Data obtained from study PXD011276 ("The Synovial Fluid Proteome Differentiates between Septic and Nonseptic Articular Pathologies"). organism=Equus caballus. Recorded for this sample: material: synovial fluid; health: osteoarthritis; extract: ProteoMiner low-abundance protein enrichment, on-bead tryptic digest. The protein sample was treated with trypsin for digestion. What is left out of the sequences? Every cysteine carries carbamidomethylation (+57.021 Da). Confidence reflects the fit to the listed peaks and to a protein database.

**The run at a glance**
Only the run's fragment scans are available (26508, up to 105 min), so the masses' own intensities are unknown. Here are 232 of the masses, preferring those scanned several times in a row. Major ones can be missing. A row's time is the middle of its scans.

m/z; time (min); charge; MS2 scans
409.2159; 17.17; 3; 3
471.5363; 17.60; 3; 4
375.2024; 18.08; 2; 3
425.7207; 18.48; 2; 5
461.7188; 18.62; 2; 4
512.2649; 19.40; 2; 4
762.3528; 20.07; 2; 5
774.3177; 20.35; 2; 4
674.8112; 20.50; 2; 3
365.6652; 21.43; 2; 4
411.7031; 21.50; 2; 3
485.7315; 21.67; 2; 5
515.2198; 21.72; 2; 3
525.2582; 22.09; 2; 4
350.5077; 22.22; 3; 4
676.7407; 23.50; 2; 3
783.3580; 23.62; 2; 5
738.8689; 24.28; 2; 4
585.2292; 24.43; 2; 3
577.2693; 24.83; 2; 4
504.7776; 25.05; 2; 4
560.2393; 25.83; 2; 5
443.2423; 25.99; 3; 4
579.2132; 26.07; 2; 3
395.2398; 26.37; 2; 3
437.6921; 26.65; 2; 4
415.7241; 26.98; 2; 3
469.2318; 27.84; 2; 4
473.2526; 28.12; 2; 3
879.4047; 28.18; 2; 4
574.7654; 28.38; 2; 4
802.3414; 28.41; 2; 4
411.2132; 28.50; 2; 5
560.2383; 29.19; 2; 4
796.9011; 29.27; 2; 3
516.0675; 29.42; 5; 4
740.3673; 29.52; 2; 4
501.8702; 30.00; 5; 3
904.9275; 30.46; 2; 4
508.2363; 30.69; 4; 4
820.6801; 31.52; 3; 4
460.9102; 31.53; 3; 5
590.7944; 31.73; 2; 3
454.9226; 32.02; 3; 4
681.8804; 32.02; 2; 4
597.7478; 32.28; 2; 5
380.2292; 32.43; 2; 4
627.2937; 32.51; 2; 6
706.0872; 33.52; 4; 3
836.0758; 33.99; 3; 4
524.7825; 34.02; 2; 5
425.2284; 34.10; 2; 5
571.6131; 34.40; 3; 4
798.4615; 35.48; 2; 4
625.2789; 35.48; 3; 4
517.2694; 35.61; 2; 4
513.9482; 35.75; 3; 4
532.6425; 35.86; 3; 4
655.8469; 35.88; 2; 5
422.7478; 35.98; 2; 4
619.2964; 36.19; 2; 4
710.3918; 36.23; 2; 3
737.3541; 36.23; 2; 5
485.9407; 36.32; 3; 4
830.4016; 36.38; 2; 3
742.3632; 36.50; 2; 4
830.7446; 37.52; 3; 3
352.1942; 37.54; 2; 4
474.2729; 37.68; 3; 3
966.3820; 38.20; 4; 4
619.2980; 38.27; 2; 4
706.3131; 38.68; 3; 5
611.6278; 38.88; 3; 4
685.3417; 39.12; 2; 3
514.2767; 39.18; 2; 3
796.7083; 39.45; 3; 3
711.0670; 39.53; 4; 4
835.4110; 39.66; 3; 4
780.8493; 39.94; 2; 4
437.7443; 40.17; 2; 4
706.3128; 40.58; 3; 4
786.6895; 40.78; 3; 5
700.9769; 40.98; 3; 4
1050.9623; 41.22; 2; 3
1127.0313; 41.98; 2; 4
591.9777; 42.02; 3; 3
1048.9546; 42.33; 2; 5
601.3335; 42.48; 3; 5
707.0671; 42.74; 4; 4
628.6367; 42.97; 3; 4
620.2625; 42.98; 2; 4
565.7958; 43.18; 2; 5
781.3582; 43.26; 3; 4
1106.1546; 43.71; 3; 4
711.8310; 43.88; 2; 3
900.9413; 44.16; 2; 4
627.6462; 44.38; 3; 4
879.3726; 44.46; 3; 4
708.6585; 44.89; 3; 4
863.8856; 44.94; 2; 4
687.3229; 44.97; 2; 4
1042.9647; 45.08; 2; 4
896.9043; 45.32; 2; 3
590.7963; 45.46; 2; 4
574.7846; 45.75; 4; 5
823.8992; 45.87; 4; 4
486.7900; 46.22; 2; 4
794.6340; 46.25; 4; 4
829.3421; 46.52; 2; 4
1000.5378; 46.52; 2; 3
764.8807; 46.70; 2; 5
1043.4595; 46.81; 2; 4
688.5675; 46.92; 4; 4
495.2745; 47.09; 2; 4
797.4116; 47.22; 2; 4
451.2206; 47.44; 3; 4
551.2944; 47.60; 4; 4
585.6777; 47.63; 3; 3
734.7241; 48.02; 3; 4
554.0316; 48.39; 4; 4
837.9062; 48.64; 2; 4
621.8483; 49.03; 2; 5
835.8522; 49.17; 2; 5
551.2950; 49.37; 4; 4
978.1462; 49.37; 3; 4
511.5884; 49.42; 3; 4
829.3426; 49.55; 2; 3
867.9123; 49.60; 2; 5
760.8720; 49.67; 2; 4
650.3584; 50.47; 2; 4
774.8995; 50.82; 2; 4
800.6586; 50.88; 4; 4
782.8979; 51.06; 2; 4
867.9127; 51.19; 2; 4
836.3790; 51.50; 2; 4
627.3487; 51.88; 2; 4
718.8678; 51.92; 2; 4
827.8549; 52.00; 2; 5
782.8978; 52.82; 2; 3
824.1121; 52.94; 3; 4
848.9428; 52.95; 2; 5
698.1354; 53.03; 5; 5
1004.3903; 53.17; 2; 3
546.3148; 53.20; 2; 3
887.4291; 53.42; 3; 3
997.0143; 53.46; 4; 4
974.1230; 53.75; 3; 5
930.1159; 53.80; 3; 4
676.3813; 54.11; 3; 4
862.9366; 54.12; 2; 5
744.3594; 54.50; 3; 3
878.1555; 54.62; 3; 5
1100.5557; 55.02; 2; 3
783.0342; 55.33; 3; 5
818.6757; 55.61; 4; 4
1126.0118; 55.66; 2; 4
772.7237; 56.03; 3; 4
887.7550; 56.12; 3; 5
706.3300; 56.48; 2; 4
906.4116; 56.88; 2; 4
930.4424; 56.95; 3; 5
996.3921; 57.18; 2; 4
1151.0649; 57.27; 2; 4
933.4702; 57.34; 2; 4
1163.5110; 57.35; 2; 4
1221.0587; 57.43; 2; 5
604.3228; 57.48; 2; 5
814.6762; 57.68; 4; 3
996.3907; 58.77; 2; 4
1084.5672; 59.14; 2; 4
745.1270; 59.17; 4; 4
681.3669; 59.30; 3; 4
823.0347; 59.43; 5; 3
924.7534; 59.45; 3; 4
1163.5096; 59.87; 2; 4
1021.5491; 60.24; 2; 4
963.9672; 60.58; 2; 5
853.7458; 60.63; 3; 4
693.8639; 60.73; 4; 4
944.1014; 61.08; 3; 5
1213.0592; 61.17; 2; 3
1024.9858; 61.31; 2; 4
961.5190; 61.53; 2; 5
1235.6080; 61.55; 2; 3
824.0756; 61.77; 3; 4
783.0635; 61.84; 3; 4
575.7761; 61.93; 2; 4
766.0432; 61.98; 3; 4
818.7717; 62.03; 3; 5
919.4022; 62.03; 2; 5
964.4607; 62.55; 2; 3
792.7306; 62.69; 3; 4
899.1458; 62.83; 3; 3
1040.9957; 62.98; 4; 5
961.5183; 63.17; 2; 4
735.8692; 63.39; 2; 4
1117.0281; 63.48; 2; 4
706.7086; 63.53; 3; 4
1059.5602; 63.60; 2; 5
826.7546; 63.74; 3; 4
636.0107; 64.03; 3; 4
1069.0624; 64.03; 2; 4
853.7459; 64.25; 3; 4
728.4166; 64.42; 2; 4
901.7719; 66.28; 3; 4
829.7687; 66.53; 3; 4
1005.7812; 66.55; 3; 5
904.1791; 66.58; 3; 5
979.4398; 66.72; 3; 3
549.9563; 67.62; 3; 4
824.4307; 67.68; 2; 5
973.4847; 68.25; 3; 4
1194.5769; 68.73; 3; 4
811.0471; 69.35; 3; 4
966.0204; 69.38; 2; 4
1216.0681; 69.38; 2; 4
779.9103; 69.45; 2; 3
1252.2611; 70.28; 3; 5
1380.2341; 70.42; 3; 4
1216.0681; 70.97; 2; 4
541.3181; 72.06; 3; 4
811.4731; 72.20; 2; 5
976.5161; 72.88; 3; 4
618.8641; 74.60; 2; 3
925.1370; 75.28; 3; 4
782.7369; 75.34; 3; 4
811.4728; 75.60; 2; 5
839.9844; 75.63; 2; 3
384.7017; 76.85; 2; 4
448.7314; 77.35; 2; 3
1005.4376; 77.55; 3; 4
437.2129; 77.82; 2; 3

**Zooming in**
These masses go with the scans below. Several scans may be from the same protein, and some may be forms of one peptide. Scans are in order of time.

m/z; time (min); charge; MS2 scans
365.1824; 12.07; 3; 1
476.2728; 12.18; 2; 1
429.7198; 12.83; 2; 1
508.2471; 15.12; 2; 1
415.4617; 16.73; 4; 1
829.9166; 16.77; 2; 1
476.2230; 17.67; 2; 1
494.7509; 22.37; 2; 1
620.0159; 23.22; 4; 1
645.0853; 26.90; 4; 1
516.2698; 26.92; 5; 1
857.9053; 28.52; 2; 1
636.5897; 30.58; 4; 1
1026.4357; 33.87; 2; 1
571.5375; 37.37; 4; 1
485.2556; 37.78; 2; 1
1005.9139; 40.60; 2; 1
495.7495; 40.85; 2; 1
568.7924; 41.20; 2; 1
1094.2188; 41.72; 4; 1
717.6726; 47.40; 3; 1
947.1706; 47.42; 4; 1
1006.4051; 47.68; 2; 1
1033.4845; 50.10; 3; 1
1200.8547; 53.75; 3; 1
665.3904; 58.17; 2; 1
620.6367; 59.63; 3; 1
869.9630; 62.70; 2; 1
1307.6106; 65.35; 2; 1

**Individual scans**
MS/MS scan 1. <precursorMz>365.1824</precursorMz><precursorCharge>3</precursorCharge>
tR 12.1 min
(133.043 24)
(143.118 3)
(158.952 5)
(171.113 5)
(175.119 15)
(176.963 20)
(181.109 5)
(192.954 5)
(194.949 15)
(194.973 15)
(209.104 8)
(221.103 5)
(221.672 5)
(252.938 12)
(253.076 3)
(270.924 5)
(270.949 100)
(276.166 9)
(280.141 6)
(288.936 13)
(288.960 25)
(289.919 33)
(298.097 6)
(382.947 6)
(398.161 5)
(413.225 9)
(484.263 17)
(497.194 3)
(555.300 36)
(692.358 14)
Marked peaks:
m/z 175.119: y1
m/z 276.166: y2
m/z 413.225: y3
m/z 484.263: y4
m/z 555.300: y5
m/z 692.358: y6
m/z 171.113: b2
m/z 143.118: a2
m/z 280.141: HAA internal
m/z 133.043: imm(C(cam))
Ranking: {"LGACHAAHTR": 0.99}

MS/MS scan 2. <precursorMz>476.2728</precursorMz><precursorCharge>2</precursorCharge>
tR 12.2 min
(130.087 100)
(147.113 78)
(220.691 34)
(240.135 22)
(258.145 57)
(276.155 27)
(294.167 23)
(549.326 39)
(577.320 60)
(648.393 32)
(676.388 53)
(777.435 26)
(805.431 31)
Marked peaks:
m/z 147.113: y1
m/z 276.155: y2
m/z 294.167: b2
m/z 577.320: b5
m/z 676.388: b6
m/z 805.431: b7
m/z 130.087: y1-NH3
m/z 258.145: y2-H2O
m/z 549.326: a5
m/z 648.393: a6
m/z 777.435: a7
Ranking: {"HRSPVVEK": 0.99}

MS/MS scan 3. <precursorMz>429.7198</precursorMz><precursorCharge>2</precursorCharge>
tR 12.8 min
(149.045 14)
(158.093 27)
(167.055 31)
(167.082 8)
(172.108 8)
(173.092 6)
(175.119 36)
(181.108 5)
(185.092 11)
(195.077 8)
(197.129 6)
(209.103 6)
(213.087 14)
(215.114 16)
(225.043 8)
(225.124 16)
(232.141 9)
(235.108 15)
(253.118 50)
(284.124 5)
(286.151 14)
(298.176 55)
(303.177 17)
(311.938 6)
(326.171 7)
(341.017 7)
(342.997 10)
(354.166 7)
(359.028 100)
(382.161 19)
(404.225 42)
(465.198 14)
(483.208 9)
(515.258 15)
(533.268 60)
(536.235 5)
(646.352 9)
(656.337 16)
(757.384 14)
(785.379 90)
Marked peaks:
m/z 175.119: y1
m/z 303.177: y2
m/z 404.225: y3
m/z 533.268: y4
m/z 225.124: b2
m/z 326.171: b3
m/z 158.093: y1-NH3
m/z 286.151: y2-NH3
m/z 515.258: y4-H2O
m/z 197.129: a2
m/z 298.176: a3
Ranking: {"(-17.03)-QITETQR": 0.85}

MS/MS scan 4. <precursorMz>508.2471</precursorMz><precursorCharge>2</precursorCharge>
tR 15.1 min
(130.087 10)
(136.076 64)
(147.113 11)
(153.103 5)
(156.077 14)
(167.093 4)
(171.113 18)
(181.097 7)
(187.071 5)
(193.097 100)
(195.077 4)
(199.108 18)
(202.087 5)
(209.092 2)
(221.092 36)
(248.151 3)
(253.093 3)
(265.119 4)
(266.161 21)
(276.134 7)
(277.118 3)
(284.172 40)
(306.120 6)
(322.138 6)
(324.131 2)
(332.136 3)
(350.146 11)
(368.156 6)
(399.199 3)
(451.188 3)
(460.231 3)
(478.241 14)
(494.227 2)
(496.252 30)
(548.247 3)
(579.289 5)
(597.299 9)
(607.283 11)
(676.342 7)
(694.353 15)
Marked peaks:
m/z 147.113: y1
m/z 284.172: y2
m/z 399.199: y3
m/z 496.252: y4
m/z 597.299: y5
m/z 694.353: y6
m/z 221.092: b2
m/z 322.138: b3
m/z 130.087: y1-NH3
m/z 266.161: y2-H2O
m/z 478.241: y4-H2O
m/z 579.289: y5-H2O
m/z 676.342: y6-H2O
m/z 193.097: a2
m/z 171.113: TP-CO internal
m/z 181.097: TP-H2O internal
m/z 199.108: TP internal
m/z 253.093: DH internal
m/z 265.119: YT internal
m/z 350.146: PDH internal
m/z 548.247: PTPDH internal
m/z 136.076: imm(Y)
Ranking: {"GYTPTPDHK": 0.99}

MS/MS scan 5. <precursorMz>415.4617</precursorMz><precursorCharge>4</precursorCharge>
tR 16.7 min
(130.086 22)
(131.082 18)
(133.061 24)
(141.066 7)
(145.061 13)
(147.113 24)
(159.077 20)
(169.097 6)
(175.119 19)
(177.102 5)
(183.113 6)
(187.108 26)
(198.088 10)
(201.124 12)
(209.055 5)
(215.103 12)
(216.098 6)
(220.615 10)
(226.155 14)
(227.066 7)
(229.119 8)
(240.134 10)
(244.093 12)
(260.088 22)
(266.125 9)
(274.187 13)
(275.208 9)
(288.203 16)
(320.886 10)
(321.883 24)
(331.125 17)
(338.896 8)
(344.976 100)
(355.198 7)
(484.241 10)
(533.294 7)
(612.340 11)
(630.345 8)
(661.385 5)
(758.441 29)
Marked peaks:
m/z 147.113: y1
m/z 275.208: y2
m/z 533.294: y4
m/z 661.385: y5
m/z 758.441: y6
m/z 159.077: b2
m/z 216.098: b3
m/z 331.125: b4
m/z 130.086: y1-NH3
m/z 141.066: b2-H2O
m/z 198.088: b3-H2O
m/z 131.082: a2
m/z 260.088: SGD internal
m/z 355.198: PKE internal
m/z 484.241: PKEE internal
m/z 612.340: PKEEK internal
Ranking: {"ASGDLDVDQPKEEKK": 0.99}

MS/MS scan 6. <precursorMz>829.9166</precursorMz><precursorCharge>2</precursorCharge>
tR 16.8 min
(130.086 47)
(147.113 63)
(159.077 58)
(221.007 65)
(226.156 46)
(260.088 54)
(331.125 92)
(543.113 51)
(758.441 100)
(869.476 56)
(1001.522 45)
Same neutral mass as scan 5, in a different charge state and at about the same time. Recurring here: scan 5's b2, b4, y1 and y6.
Marked peaks:
m/z 147.113: y1
m/z 758.441: y6
m/z 1001.522: y8
m/z 159.077: b2
m/z 331.125: b4
m/z 130.086: y1-NH3
m/z 869.476: y7-NH3
m/z 226.156: PK internal
m/z 260.088: SGD internal
Ranking: {"ASGDLDVDQPKEEKK": 0.90}

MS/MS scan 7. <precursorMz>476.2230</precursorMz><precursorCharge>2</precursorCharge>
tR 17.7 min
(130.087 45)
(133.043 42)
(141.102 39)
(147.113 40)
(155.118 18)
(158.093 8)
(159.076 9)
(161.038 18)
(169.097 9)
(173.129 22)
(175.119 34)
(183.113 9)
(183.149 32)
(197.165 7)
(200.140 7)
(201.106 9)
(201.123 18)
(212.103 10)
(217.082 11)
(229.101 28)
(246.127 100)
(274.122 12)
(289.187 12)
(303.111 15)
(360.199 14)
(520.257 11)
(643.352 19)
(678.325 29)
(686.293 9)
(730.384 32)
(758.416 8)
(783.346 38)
Marked peaks:
m/z 147.113: y1
m/z 289.187: y3
m/z 520.257: y5
m/z 678.325: y7
m/z 274.122: b2
m/z 130.087: y1-NH3
m/z 200.140: y2-H2O
m/z 201.123: y2-NH3
m/z 133.043: a1
m/z 246.127: a2
m/z 159.076: SA internal
m/z 303.111: AAC internal
Ranking: {"CLSAACAAK": 0.95}

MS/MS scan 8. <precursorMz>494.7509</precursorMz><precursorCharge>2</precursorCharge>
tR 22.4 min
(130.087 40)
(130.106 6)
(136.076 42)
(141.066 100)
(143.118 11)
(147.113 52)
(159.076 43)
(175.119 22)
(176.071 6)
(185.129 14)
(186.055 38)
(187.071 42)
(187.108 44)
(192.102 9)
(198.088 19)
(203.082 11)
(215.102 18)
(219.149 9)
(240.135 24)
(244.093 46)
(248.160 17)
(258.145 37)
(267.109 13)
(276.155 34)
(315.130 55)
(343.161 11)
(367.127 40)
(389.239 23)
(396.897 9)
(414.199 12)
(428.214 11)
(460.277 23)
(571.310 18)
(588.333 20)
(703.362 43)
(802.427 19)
Marked peaks:
m/z 147.113: y1
m/z 276.155: y2
m/z 389.239: y3
m/z 460.277: y4
m/z 588.333: y5
m/z 703.362: y6
m/z 802.427: y7
m/z 187.071: b2
m/z 130.087: y1-NH3
m/z 571.310: y5-NH3
m/z 159.076: a2
m/z 258.145: a3
m/z 185.129: AI internal
m/z 187.108: DV-CO internal
m/z 215.102: DV internal
m/z 244.093: DQ internal
m/z 315.130: DQA internal
m/z 343.161: VDQ internal
m/z 414.199: VDQA internal
m/z 428.214: DQAI internal
Ranking: {"ADVDQAIEK": 0.99}

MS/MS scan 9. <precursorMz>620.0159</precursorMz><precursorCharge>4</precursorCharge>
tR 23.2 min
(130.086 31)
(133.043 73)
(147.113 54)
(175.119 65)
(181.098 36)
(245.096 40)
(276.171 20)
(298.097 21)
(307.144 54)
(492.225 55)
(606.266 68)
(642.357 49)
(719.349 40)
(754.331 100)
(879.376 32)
Marked peaks:
m/z 147.113: y1
m/z 307.144: y2
m/z 492.225: y4
m/z 606.266: y5
m/z 719.349: y6
m/z 879.376: y7
m/z 298.097: b2
m/z 130.086: y1-NH3
m/z 133.043: imm(C(cam))
Ranking: {"HCKDIDECQQGNLCINGQCK": 0.90}

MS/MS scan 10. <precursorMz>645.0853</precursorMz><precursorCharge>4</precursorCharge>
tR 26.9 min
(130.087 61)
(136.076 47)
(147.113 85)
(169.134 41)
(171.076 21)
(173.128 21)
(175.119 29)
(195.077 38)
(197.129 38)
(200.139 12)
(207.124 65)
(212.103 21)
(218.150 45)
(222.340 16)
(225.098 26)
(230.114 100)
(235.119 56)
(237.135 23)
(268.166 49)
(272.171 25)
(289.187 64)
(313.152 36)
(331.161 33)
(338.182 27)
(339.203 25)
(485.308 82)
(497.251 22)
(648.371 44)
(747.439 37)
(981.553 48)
Marked peaks:
m/z 147.113: y1
m/z 218.150: y2
m/z 289.187: y3
m/z 485.308: y5
m/z 648.371: y6
m/z 747.439: y7
m/z 981.553: y9
m/z 230.114: b2
m/z 331.161: b3
m/z 130.087: y1-NH3
m/z 200.139: y2-H2O
m/z 212.103: b2-H2O
m/z 313.152: b3-H2O
m/z 169.134: VP-CO internal
m/z 197.129: VP internal
m/z 207.124: PH-CO internal
m/z 225.098: HS internal
m/z 235.119: PH internal
m/z 237.135: VH internal
m/z 268.166: PVA internal
m/z 338.182: TVH internal
m/z 339.203: PVAA internal
m/z 497.251: PHVY internal
m/z 136.076: imm(Y)
Ranking: {"TQTVHSTYSHQQVVPHVYPVAAK": 0.90}

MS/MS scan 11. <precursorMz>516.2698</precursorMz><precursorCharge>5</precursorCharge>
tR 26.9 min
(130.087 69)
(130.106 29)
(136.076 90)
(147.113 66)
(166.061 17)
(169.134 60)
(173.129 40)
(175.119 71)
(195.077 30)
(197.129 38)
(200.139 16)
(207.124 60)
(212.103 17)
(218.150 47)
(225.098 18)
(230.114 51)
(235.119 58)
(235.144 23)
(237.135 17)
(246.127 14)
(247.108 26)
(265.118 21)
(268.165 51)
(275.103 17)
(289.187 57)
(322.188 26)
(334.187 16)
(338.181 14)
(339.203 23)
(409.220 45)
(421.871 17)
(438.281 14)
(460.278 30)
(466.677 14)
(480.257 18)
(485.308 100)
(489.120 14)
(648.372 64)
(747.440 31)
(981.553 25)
Same neutral mass as scan 10, in a different charge state and at about the same time. Recurring here: scan 10's b2, y1, y2, y3, y5, y6, y7 and y9.
Marked peaks:
m/z 147.113: y1
m/z 218.150: y2
m/z 289.187: y3
m/z 485.308: y5
m/z 648.372: y6
m/z 747.440: y7
m/z 981.553: y9
m/z 230.114: b2
m/z 130.087: y1-NH3
m/z 200.139: y2-H2O
m/z 212.103: b2-H2O
m/z 169.134: VP-CO internal
m/z 197.129: VP internal
m/z 207.124: PH-CO internal
m/z 225.098: HS internal
m/z 235.119: PH internal
m/z 237.135: VH internal
m/z 247.108: TY-H2O internal
m/z 265.118: TY internal
m/z 268.165: PVA internal
m/z 334.187: VPH internal
m/z 338.181: TVH internal
m/z 339.203: PVAA internal
m/z 136.076: imm(Y)
Ranking: {"TQTVHSTYSHQQVVPHVYPVAAK": 0.90}

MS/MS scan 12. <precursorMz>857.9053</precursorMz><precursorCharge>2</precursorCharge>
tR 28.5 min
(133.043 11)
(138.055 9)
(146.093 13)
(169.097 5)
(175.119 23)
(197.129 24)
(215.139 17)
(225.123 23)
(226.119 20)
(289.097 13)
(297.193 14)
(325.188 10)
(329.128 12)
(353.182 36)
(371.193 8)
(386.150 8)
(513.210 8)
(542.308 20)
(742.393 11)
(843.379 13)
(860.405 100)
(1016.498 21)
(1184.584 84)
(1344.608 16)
Marked peaks:
m/z 175.119: y1
m/z 860.405: y7
m/z 1016.498: y9
m/z 1184.584: y11
m/z 1344.608: y12
m/z 371.193: b3
m/z 843.379: y7-NH3
m/z 225.123: b2-H2O
m/z 353.182: b3-H2O
m/z 513.210: b4-H2O
m/z 215.139: a2
m/z 169.097: PA internal
m/z 197.129: VP internal
m/z 226.119: PAG internal
m/z 289.097: QC internal
m/z 325.188: PAGV internal
m/z 329.128: CPA internal
m/z 386.150: QCP internal
m/z 133.043: imm(C(cam))
Ranking: {"ELQCPAGVPCQQTAR": 0.90}

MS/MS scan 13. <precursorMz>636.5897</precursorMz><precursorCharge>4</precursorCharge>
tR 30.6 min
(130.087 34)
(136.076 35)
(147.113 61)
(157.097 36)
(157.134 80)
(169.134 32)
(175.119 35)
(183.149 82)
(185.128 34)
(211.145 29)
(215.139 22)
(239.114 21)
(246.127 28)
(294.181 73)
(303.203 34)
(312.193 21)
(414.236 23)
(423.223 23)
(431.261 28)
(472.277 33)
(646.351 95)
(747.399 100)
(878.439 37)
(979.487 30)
Marked peaks:
m/z 147.113: y1
m/z 303.203: y3
m/z 431.261: y4
m/z 646.351: y6
m/z 747.399: y7
m/z 878.439: y8
m/z 979.487: y9
m/z 185.128: b2
m/z 130.087: y1-NH3
m/z 414.236: y4-NH3
m/z 157.134: a2
m/z 157.097: GV internal
m/z 183.149: LP-CO internal
m/z 211.145: LP internal
m/z 215.139: TL internal
m/z 239.114: TH internal
m/z 294.181: TLP-H2O internal
m/z 312.193: TLP internal
Ranking: {"ALGTHVVHSTHTLPLTMTSQQGVK": 0.90}

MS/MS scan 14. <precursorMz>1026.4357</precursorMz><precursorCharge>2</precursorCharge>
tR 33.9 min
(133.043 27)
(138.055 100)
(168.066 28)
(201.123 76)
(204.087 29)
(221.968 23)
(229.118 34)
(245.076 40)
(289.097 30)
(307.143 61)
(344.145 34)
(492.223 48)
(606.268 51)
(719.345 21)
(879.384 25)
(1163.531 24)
Against scan 9, the neutral mass is about 425.18 Da lighter. Recurring here: that scan's y2, y4, y5, y6 and y7.
Marked peaks:
m/z 307.143: y2
m/z 492.223: y4
m/z 606.268: y5
m/z 719.345: y6
m/z 879.384: y7
m/z 1163.531: y10
m/z 229.118: b2
m/z 344.145: b3
m/z 201.123: a2
m/z 245.076: DE internal
m/z 289.097: CQ internal
m/z 133.043: imm(C(cam))
Ranking: {"DIDECQQGNLCINGQCK": 0.99}

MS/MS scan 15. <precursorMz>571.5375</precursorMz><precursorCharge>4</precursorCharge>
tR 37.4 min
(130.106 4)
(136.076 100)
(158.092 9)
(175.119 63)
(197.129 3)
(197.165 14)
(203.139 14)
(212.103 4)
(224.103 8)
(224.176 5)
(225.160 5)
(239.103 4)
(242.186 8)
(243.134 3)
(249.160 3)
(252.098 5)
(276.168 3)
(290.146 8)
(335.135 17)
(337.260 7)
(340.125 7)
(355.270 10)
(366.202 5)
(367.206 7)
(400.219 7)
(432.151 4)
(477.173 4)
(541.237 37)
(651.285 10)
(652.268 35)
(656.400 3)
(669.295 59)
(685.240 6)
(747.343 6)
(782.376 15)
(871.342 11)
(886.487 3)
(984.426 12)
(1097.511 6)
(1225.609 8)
Marked peaks: nothing assigned
Ranking: no confident match

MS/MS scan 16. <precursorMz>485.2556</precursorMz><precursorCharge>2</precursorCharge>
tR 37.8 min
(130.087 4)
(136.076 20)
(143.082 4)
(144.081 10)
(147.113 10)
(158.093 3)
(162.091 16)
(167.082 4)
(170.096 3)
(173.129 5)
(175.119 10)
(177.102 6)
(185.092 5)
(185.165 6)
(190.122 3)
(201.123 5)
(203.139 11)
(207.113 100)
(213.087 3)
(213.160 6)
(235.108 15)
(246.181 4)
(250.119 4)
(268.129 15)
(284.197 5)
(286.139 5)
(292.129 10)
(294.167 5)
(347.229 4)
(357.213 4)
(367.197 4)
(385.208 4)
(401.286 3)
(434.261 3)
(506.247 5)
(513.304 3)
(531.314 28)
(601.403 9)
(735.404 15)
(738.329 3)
Marked peaks:
m/z 147.113: y1
m/z 246.181: y2
m/z 347.229: y3
m/z 434.261: y4
m/z 531.314: y5
m/z 735.404: y7
m/z 235.108: b2
m/z 292.129: b3
m/z 130.087: y1-NH3
m/z 513.304: y5-H2O
m/z 207.113: a2
m/z 167.082: PS-H2O internal
m/z 173.129: TV-CO internal
m/z 185.092: PS internal
m/z 201.123: TV internal
m/z 268.129: PST-H2O internal
m/z 286.139: PST internal
m/z 385.208: PSTV internal
Ranking: {"SFGFPSTVK": 0.99}

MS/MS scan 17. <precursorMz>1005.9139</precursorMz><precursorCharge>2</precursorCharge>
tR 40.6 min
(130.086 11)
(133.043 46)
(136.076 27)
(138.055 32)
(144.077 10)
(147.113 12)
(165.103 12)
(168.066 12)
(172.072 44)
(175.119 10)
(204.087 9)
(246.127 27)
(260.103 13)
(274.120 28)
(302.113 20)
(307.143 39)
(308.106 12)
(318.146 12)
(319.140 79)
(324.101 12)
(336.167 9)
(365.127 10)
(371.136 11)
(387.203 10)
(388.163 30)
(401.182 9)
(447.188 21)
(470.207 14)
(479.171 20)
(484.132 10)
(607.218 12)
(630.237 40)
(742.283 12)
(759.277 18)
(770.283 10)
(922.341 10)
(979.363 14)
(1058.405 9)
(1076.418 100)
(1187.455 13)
Marked peaks:
m/z 147.113: y1
m/z 307.143: y2
m/z 470.207: y3
m/z 630.237: y4
m/z 759.277: y5
m/z 922.341: y6
m/z 979.363: y7
m/z 1076.418: y8
m/z 172.072: b2
m/z 319.140: b3
m/z 479.171: b4
m/z 130.086: y1-NH3
m/z 1058.405: y8-H2O
m/z 1187.455: y9-NH3
m/z 302.113: b3-NH3
m/z 144.077: a2
m/z 246.127: CL-CO internal
m/z 274.120: CL internal
m/z 308.106: FC internal
m/z 318.146: PGY internal
m/z 324.101: CY internal
m/z 365.127: GFC internal
m/z 388.163: CLN internal
m/z 447.188: PGYE internal
m/z 484.132: CYC internal
m/z 607.218: PGYEC internal
m/z 770.283: PGYECY internal
m/z 133.043: imm(C(cam))
m/z 136.076: imm(Y)
Ranking: {"NGFCLNTQPGYECYCK": 0.99}

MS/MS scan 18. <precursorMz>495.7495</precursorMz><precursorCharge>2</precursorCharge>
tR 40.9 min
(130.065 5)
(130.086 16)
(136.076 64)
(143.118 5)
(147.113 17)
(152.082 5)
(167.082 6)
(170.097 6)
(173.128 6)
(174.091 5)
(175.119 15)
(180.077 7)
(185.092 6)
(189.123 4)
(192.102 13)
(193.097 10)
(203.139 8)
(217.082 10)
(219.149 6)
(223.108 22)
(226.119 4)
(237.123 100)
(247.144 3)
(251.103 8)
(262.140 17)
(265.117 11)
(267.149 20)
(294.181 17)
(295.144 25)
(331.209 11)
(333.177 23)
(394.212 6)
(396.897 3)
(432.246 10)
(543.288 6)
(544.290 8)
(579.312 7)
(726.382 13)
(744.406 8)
Marked peaks:
m/z 147.113: y1
m/z 262.140: y2
m/z 333.177: y3
m/z 432.246: y4
m/z 579.312: y5
m/z 726.382: y6
m/z 265.117: b2
m/z 130.086: y1-NH3
m/z 237.123: a2
m/z 219.149: FV-CO internal
m/z 247.144: FV internal
m/z 267.149: FF-CO internal
m/z 295.144: FF internal
m/z 394.212: FFV internal
m/z 136.076: imm(Y)
Ranking: {"TYFFVADK": 0.99}

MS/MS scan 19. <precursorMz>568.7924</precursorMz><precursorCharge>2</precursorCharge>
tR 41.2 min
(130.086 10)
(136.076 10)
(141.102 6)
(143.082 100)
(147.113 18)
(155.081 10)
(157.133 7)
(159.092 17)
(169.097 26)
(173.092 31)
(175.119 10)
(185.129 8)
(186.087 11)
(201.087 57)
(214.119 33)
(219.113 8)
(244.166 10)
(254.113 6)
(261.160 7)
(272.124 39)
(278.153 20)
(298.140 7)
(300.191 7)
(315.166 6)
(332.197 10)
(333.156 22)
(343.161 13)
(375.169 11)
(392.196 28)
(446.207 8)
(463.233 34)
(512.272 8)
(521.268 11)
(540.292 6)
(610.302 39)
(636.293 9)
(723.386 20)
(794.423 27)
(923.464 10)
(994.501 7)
Marked peaks:
m/z 147.113: y1
m/z 278.153: y2
m/z 392.196: y3
m/z 463.233: y4
m/z 610.302: y5
m/z 723.386: y6
m/z 794.423: y7
m/z 923.464: y8
m/z 994.501: y9
m/z 143.082: b2
m/z 214.119: b3
m/z 343.161: b4
m/z 130.086: y1-NH3
m/z 375.169: y3-NH3
m/z 446.207: y4-NH3
m/z 315.166: a4
m/z 157.133: AL-CO internal
m/z 173.092: AE-CO internal
m/z 185.129: AL internal
m/z 186.087: AN internal
m/z 201.087: AE internal
m/z 219.113: FA internal
m/z 254.113: AAE-H2O internal
m/z 261.160: LF internal
m/z 272.124: AAE internal
m/z 332.197: ALF internal
m/z 333.156: FAN internal
Ranking: {"AAAEALFANMK": 0.99}

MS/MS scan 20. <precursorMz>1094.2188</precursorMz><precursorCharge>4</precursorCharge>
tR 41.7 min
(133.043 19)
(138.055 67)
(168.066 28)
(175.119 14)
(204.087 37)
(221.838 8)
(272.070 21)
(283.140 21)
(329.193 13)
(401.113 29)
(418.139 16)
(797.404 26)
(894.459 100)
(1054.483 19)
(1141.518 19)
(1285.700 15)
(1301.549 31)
Marked peaks:
m/z 175.119: y1
m/z 329.193: y3
m/z 797.404: y7
m/z 894.459: y8
m/z 1054.483: y9
m/z 1141.518: y10
m/z 1301.549: y11
m/z 418.139: b3
m/z 272.070: b2-NH3
m/z 401.113: b3-NH3
m/z 283.140: PGQ internal
m/z 133.043: imm(C(cam))
Ranking: {"QCELLSPCSPNPCEHGGHCESAPGQLAVCSCPPGWQGPR": 0.60}

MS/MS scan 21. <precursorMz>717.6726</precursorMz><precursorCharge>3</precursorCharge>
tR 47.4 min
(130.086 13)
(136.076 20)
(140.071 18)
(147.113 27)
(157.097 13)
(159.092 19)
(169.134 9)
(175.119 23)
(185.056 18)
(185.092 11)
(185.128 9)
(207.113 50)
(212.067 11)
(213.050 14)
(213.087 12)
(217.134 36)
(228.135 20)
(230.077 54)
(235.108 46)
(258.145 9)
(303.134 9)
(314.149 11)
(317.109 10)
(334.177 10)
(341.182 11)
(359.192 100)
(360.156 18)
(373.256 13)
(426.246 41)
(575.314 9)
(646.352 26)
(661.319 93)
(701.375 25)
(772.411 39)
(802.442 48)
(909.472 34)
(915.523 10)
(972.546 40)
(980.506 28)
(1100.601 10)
Marked peaks:
m/z 175.119: y1
m/z 426.246: y4
m/z 701.375: y6
m/z 772.411: y7
m/z 909.472: y8
m/z 980.506: y9
m/z 230.077: b2
m/z 317.109: b3
m/z 212.067: b2-H2O
m/z 213.050: b2-NH3
m/z 360.156: PFD internal
Ranking: {"DNSPFDGPGGNLAHAFQPGPR": 0.90}

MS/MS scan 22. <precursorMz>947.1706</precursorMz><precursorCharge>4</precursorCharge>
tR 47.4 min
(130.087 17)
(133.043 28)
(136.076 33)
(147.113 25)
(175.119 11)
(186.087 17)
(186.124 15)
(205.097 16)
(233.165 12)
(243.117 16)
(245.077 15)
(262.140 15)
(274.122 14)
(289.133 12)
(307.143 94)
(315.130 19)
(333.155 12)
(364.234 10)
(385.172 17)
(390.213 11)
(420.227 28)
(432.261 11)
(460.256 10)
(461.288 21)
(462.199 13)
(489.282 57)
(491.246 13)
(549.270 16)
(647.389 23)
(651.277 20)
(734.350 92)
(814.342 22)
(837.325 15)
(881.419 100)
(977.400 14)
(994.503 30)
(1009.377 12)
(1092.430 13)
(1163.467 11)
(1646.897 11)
Marked peaks:
m/z 147.113: y1
m/z 307.143: y2
m/z 420.227: y3
m/z 549.270: y4
m/z 734.350: y6
m/z 881.419: y7
m/z 994.503: y8
m/z 186.124: b2
m/z 390.213: b4
m/z 489.282: b5
m/z 130.087: y1-NH3
m/z 289.133: y2-H2O
m/z 461.288: a5
m/z 186.087: GQ internal
m/z 205.097: GF internal
m/z 245.077: DE internal
m/z 274.122: CL internal
m/z 315.130: GQE internal
m/z 333.155: FGQ internal
m/z 385.172: PTGE internal
m/z 432.261: KGFV internal
m/z 462.199: FGQE internal
m/z 133.043: imm(C(cam))
m/z 136.076: imm(Y)
Ranking: {"GKGFVPTGESSYDGDGENYKDADECLLFGQEICK": 0.90}

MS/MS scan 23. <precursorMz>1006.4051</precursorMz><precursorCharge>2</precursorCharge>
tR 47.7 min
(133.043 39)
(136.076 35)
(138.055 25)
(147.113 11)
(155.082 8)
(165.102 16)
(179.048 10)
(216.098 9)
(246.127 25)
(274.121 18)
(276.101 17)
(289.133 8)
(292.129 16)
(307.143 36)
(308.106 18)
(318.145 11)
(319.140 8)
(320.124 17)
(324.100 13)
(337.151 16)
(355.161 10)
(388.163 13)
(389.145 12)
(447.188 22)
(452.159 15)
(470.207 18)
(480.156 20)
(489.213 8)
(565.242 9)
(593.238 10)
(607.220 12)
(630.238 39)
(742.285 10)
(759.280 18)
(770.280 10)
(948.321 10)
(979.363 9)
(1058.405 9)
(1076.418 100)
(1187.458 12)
Relative to scan 17, this peptide measures about 0.98 Da heavier. Recurring here: scan 17's y1, y2, y3, y4, y5, y7 and y8. Moved by the same mass: scan 17's b3 to 320.124, b4 to 480.156.
Marked peaks:
m/z 147.113: y1
m/z 307.143: y2
m/z 470.207: y3
m/z 630.238: y4
m/z 759.280: y5
m/z 979.363: y7
m/z 1076.418: y8
m/z 320.124: b3
m/z 480.156: b4
m/z 593.238: b5
m/z 289.133: y2-H2O
m/z 1058.405: y8-H2O
m/z 1187.458: y9-NH3
m/z 292.129: a3
m/z 452.159: a4
m/z 565.242: a5
m/z 155.082: PG internal
m/z 216.098: NT internal
m/z 246.127: CL-CO internal
m/z 274.121: CL internal
m/z 308.106: FC internal
m/z 318.145: PGY internal
m/z 324.100: CY internal
m/z 388.163: CLN internal
m/z 447.188: PGYE internal
m/z 489.213: CLNT internal
m/z 607.220: PGYEC internal
m/z 770.280: PGYECY internal
m/z 133.043: imm(C(cam))
m/z 136.076: imm(Y)
Ranking: {"N(+0.98)GFCLNTQPGYECYCK": 0.98}

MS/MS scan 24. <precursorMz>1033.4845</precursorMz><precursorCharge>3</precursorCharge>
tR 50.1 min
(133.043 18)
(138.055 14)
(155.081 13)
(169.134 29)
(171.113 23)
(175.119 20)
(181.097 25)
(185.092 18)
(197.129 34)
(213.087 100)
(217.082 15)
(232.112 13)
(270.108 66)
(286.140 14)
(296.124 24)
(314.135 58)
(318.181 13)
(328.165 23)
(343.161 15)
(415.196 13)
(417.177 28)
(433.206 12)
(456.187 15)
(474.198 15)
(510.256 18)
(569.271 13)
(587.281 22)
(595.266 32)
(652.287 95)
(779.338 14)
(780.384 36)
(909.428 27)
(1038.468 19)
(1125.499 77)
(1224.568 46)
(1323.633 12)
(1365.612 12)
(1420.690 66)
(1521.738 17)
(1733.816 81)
Marked peaks:
m/z 175.119: y1
m/z 595.266: y4
m/z 652.287: y5
m/z 780.384: y6
m/z 909.428: y7
m/z 1038.468: y8
m/z 1125.499: y9
m/z 1224.568: y10
m/z 1323.633: y11
m/z 1420.690: y12
m/z 1521.738: y13
m/z 1733.816: y15
m/z 171.113: b2
m/z 318.181: b3
m/z 587.281: b6
m/z 1365.612: b13
m/z 569.271: b6-H2O
m/z 155.081: GP internal
m/z 169.134: VP-CO internal
m/z 185.092: PD-CO internal
m/z 197.129: VP internal
m/z 213.087: PD internal
m/z 217.082: DT internal
m/z 270.108: GPD internal
m/z 296.124: DPT-H2O internal
m/z 314.135: DPT internal
m/z 417.177: FGPD internal
m/z 433.206: PTFS internal
m/z 510.256: PDTPV internal
m/z 133.043: imm(C(cam))
Ranking: {"IGFGPDPTFSSCVPDTPVVSEEKGPCYR": 0.99}

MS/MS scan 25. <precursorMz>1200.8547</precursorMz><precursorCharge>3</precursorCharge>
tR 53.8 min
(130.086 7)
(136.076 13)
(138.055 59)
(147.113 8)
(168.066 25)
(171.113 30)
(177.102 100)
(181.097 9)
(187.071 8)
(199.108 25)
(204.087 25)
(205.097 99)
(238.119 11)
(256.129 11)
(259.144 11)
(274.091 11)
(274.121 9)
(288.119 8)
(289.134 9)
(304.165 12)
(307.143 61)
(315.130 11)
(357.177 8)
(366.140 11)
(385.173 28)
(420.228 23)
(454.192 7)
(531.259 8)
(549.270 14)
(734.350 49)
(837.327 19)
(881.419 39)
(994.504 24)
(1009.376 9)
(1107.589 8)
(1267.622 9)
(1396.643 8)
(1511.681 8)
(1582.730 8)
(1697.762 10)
Against scan 22, the neutral mass is about 185.11 Da lighter. The peaks in common include that scan's y1, y2, y3, y4, y6, y7 and y8. Moved by the same mass: that scan's b4 to 205.097 (b2 here), b5 to 304.165 (b3 here).
Marked peaks:
m/z 147.113: y1
m/z 307.143: y2
m/z 420.228: y3
m/z 549.270: y4
m/z 734.350: y6
m/z 881.419: y7
m/z 994.504: y8
m/z 1107.589: y9
m/z 1267.622: y10
m/z 1511.681: y12
m/z 1582.730: y13
m/z 1697.762: y14
m/z 205.097: b2
m/z 304.165: b3
m/z 130.086: y1-NH3
m/z 289.134: y2-H2O
m/z 531.259: y4-H2O
m/z 177.102: a2
m/z 171.113: PT-CO internal
m/z 181.097: PT-H2O internal
m/z 187.071: GE internal
m/z 199.108: PT internal
m/z 238.119: PTG-H2O internal
m/z 256.129: PTG internal
m/z 274.121: CL internal
m/z 288.119: TGE internal
m/z 315.130: GQE internal
m/z 385.173: PTGE internal
m/z 136.076: imm(Y)
Ranking: {"GFVPTGESSYDGDGENYKDADECLLFGQEICK": 0.90}

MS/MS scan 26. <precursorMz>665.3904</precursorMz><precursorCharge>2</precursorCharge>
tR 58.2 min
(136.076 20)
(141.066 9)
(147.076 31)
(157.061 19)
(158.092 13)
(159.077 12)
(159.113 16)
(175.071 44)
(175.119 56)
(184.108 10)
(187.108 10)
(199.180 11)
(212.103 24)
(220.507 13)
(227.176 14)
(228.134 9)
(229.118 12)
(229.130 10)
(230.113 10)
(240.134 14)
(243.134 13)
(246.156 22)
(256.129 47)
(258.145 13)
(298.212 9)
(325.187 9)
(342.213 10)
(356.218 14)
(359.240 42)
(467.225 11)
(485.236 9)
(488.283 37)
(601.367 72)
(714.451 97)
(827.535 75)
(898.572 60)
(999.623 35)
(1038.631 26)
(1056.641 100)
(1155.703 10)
Marked peaks:
m/z 175.119: y1
m/z 246.156: y2
m/z 359.240: y3
m/z 488.283: y4
m/z 601.367: y5
m/z 714.451: y6
m/z 827.535: y7
m/z 898.572: y8
m/z 999.623: y9
m/z 1056.641: y10
m/z 1155.703: y11
m/z 175.071: b2
m/z 158.092: y1-NH3
m/z 229.130: y2-NH3
m/z 342.213: y3-NH3
m/z 1038.631: y10-H2O
m/z 157.061: b2-H2O
m/z 256.129: b3-H2O
m/z 485.236: b6-H2O
m/z 147.076: a2
m/z 141.066: GT-H2O internal
m/z 159.077: GT internal
m/z 159.113: SV-CO internal
m/z 187.108: SV internal
m/z 199.180: LL-CO internal
m/z 212.103: GTA-H2O internal
m/z 227.176: LL internal
m/z 230.113: GTA internal
m/z 240.134: VGT-H2O internal
m/z 243.134: LE internal
m/z 258.145: VGT internal
m/z 298.212: ALL internal
m/z 356.218: LLE internal
Ranking: {"SSVGTALLLELAR": 0.99}

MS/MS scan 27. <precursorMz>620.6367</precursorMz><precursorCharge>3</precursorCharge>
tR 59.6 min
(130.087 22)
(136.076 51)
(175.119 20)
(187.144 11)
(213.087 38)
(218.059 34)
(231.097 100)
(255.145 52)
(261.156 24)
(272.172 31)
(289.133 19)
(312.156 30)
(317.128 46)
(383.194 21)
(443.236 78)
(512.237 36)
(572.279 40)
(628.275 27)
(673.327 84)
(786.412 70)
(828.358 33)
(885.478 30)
Marked peaks:
m/z 175.119: y1
m/z 272.172: y2
m/z 443.236: y4
m/z 572.279: y5
m/z 673.327: y6
m/z 786.412: y7
m/z 885.478: y8
m/z 218.059: b2
m/z 317.128: b3
m/z 628.275: b6
m/z 828.358: b8
m/z 255.145: y2-NH3
m/z 289.133: a3
m/z 213.087: PD internal
m/z 231.097: TE internal
m/z 312.156: VPD internal
m/z 383.194: PDVA internal
m/z 512.237: PDVAE internal
Ranking: {"CGVPDVAEFVLTEGNPR": 0.99}

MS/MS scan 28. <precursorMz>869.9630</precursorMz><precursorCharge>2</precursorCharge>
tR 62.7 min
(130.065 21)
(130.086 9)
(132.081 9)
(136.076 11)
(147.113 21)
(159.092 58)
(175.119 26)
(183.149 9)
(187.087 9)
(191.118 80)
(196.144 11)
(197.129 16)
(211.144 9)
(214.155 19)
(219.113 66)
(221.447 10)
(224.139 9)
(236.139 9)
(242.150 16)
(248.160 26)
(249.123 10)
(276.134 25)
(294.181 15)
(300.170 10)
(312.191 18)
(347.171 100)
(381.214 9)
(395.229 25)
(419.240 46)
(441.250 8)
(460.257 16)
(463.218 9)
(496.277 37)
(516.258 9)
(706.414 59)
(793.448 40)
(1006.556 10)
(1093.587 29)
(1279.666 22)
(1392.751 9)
Marked peaks:
m/z 147.113: y1
m/z 248.160: y2
m/z 395.229: y3
m/z 496.277: y4
m/z 706.414: y6
m/z 793.448: y7
m/z 1006.556: y9
m/z 1093.587: y10
m/z 1279.666: y11
m/z 1392.751: y12
m/z 219.113: b2
m/z 347.171: b3
m/z 460.257: b4
m/z 130.086: y1-NH3
m/z 191.118: a2
m/z 183.149: PL-CO internal
m/z 211.144: PL internal
m/z 214.155: QL-CO internal
m/z 242.150: QL internal
m/z 249.123: TF internal
m/z 276.134: FQ internal
m/z 294.181: PLT-H2O internal
m/z 300.170: LW internal
m/z 312.191: PLT internal
m/z 159.092: imm(W)
Ranking: {"AFQLWSNVSPLTFTK": 0.99}

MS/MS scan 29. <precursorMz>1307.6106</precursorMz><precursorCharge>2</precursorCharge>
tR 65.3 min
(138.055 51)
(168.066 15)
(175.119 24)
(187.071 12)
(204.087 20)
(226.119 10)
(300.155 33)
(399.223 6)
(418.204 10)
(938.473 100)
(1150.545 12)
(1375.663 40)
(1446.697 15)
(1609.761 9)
Marked peaks:
m/z 175.119: y1
m/z 418.204: y3
m/z 938.473: y7
m/z 1150.545: y9
m/z 1375.663: y11
m/z 1446.697: y12
m/z 1609.761: y13
m/z 187.071: b2
m/z 300.155: b3
m/z 399.223: b4
m/z 226.119: PQ internal
Ranking: {"DALVDFSEQYAPQPDPYFIQDR": 0.90}

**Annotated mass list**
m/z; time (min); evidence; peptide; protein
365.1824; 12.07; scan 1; LGACHAAHTR; NOTCH3
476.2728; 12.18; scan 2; HRSPVVEK; MMP1
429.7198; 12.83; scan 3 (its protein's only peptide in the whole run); (-17.03)-QITETQR; FANCE (rests on one peptide)
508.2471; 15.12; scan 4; GYTPTPDHK; LTBP1
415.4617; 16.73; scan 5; ASGDLDVDQPKEEKK; LTBP1
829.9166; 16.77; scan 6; ASGDLDVDQPKEEKK; LTBP1
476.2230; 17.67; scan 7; CLSAACAAK; NOTCH3
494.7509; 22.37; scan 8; ADVDQAIEK; MMP1
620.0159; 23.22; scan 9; HCKDIDECQQGNLCINGQCK; LTBP1
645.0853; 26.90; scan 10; TQTVHSTYSHQQVVPHVYPVAAK; LTBP1
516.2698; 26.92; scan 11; TQTVHSTYSHQQVVPHVYPVAAK; LTBP1
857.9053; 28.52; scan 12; ELQCPAGVPCQQTAR; NOTCH3
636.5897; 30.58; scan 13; ALGTHVVHSTHTLPLTMTSQQGVK; LTBP1
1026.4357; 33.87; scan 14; DIDECQQGNLCINGQCK; LTBP1
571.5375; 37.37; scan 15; unlabelled; -
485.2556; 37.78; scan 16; SFGFPSTVK; MMP1
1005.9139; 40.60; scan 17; NGFCLNTQPGYECYCK; LTBP1
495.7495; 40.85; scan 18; TYFFVADK; MMP1
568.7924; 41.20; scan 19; AAAEALFANMK; TFRC
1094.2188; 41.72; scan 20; QCELLSPCSPNPCEHGGHCESAPGQLAVCSCPPGWQGPR (uncertain); NOTCH3, if the peptide is right
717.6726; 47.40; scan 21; DNSPFDGPGGNLAHAFQPGPR; MMP1
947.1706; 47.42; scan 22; GKGFVPTGESSYDGDGENYKDADECLLFGQEICK; LTBP1
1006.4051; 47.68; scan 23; N(+0.98)GFCLNTQPGYECYCK; LTBP1
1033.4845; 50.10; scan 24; IGFGPDPTFSSCVPDTPVVSEEKGPCYR; LTBP1
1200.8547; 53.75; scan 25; GFVPTGESSYDGDGENYKDADECLLFGQEICK; LTBP1
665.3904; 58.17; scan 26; SSVGTALLLELAR; TFRC
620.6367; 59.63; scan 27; CGVPDVAEFVLTEGNPR; MMP1
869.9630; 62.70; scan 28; AFQLWSNVSPLTFTK; MMP1
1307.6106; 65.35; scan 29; DALVDFSEQYAPQPDPYFIQDR; LTBP1

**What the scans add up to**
- Scans 1, 7 and 12: 3 peptides of Neurogenic locus notch homolog protein 3 (NOTCH3, A0A9L0TNV8). These scans cover residues 1360-1369, 1444-1458 and 1536-1544 of its 2486 residues. Scan 20 may belong here too.
- Scans 2, 8, 16, 18, 21, 27 and 28: 7 peptides of Interstitial collagenase (MMP1, Q9XSZ5). These scans cover residues 56-63, 92-108, 128-151, 170-190, 367-375 and 389-396 of its 469 residues.
- Scans 4, 5, 6, 9, 10, 11, 13, 14, 17, 22, 23, 24, 25 and 29: 11 peptides of Latent-transforming growth factor beta-binding protein 1 (LTBP1, F6W6E8). These scans cover residues 448-471, 527-549, 650-677, 1063-1091, 1327-1341, 1398-1447 and 1585-1606 of its 1715 residues.
- Scans 19 and 26: 2 peptides of Transferrin receptor protein 1 (TFRC, Q2V905). These scans cover residues 347-357 and 426-438 of its 767 residues.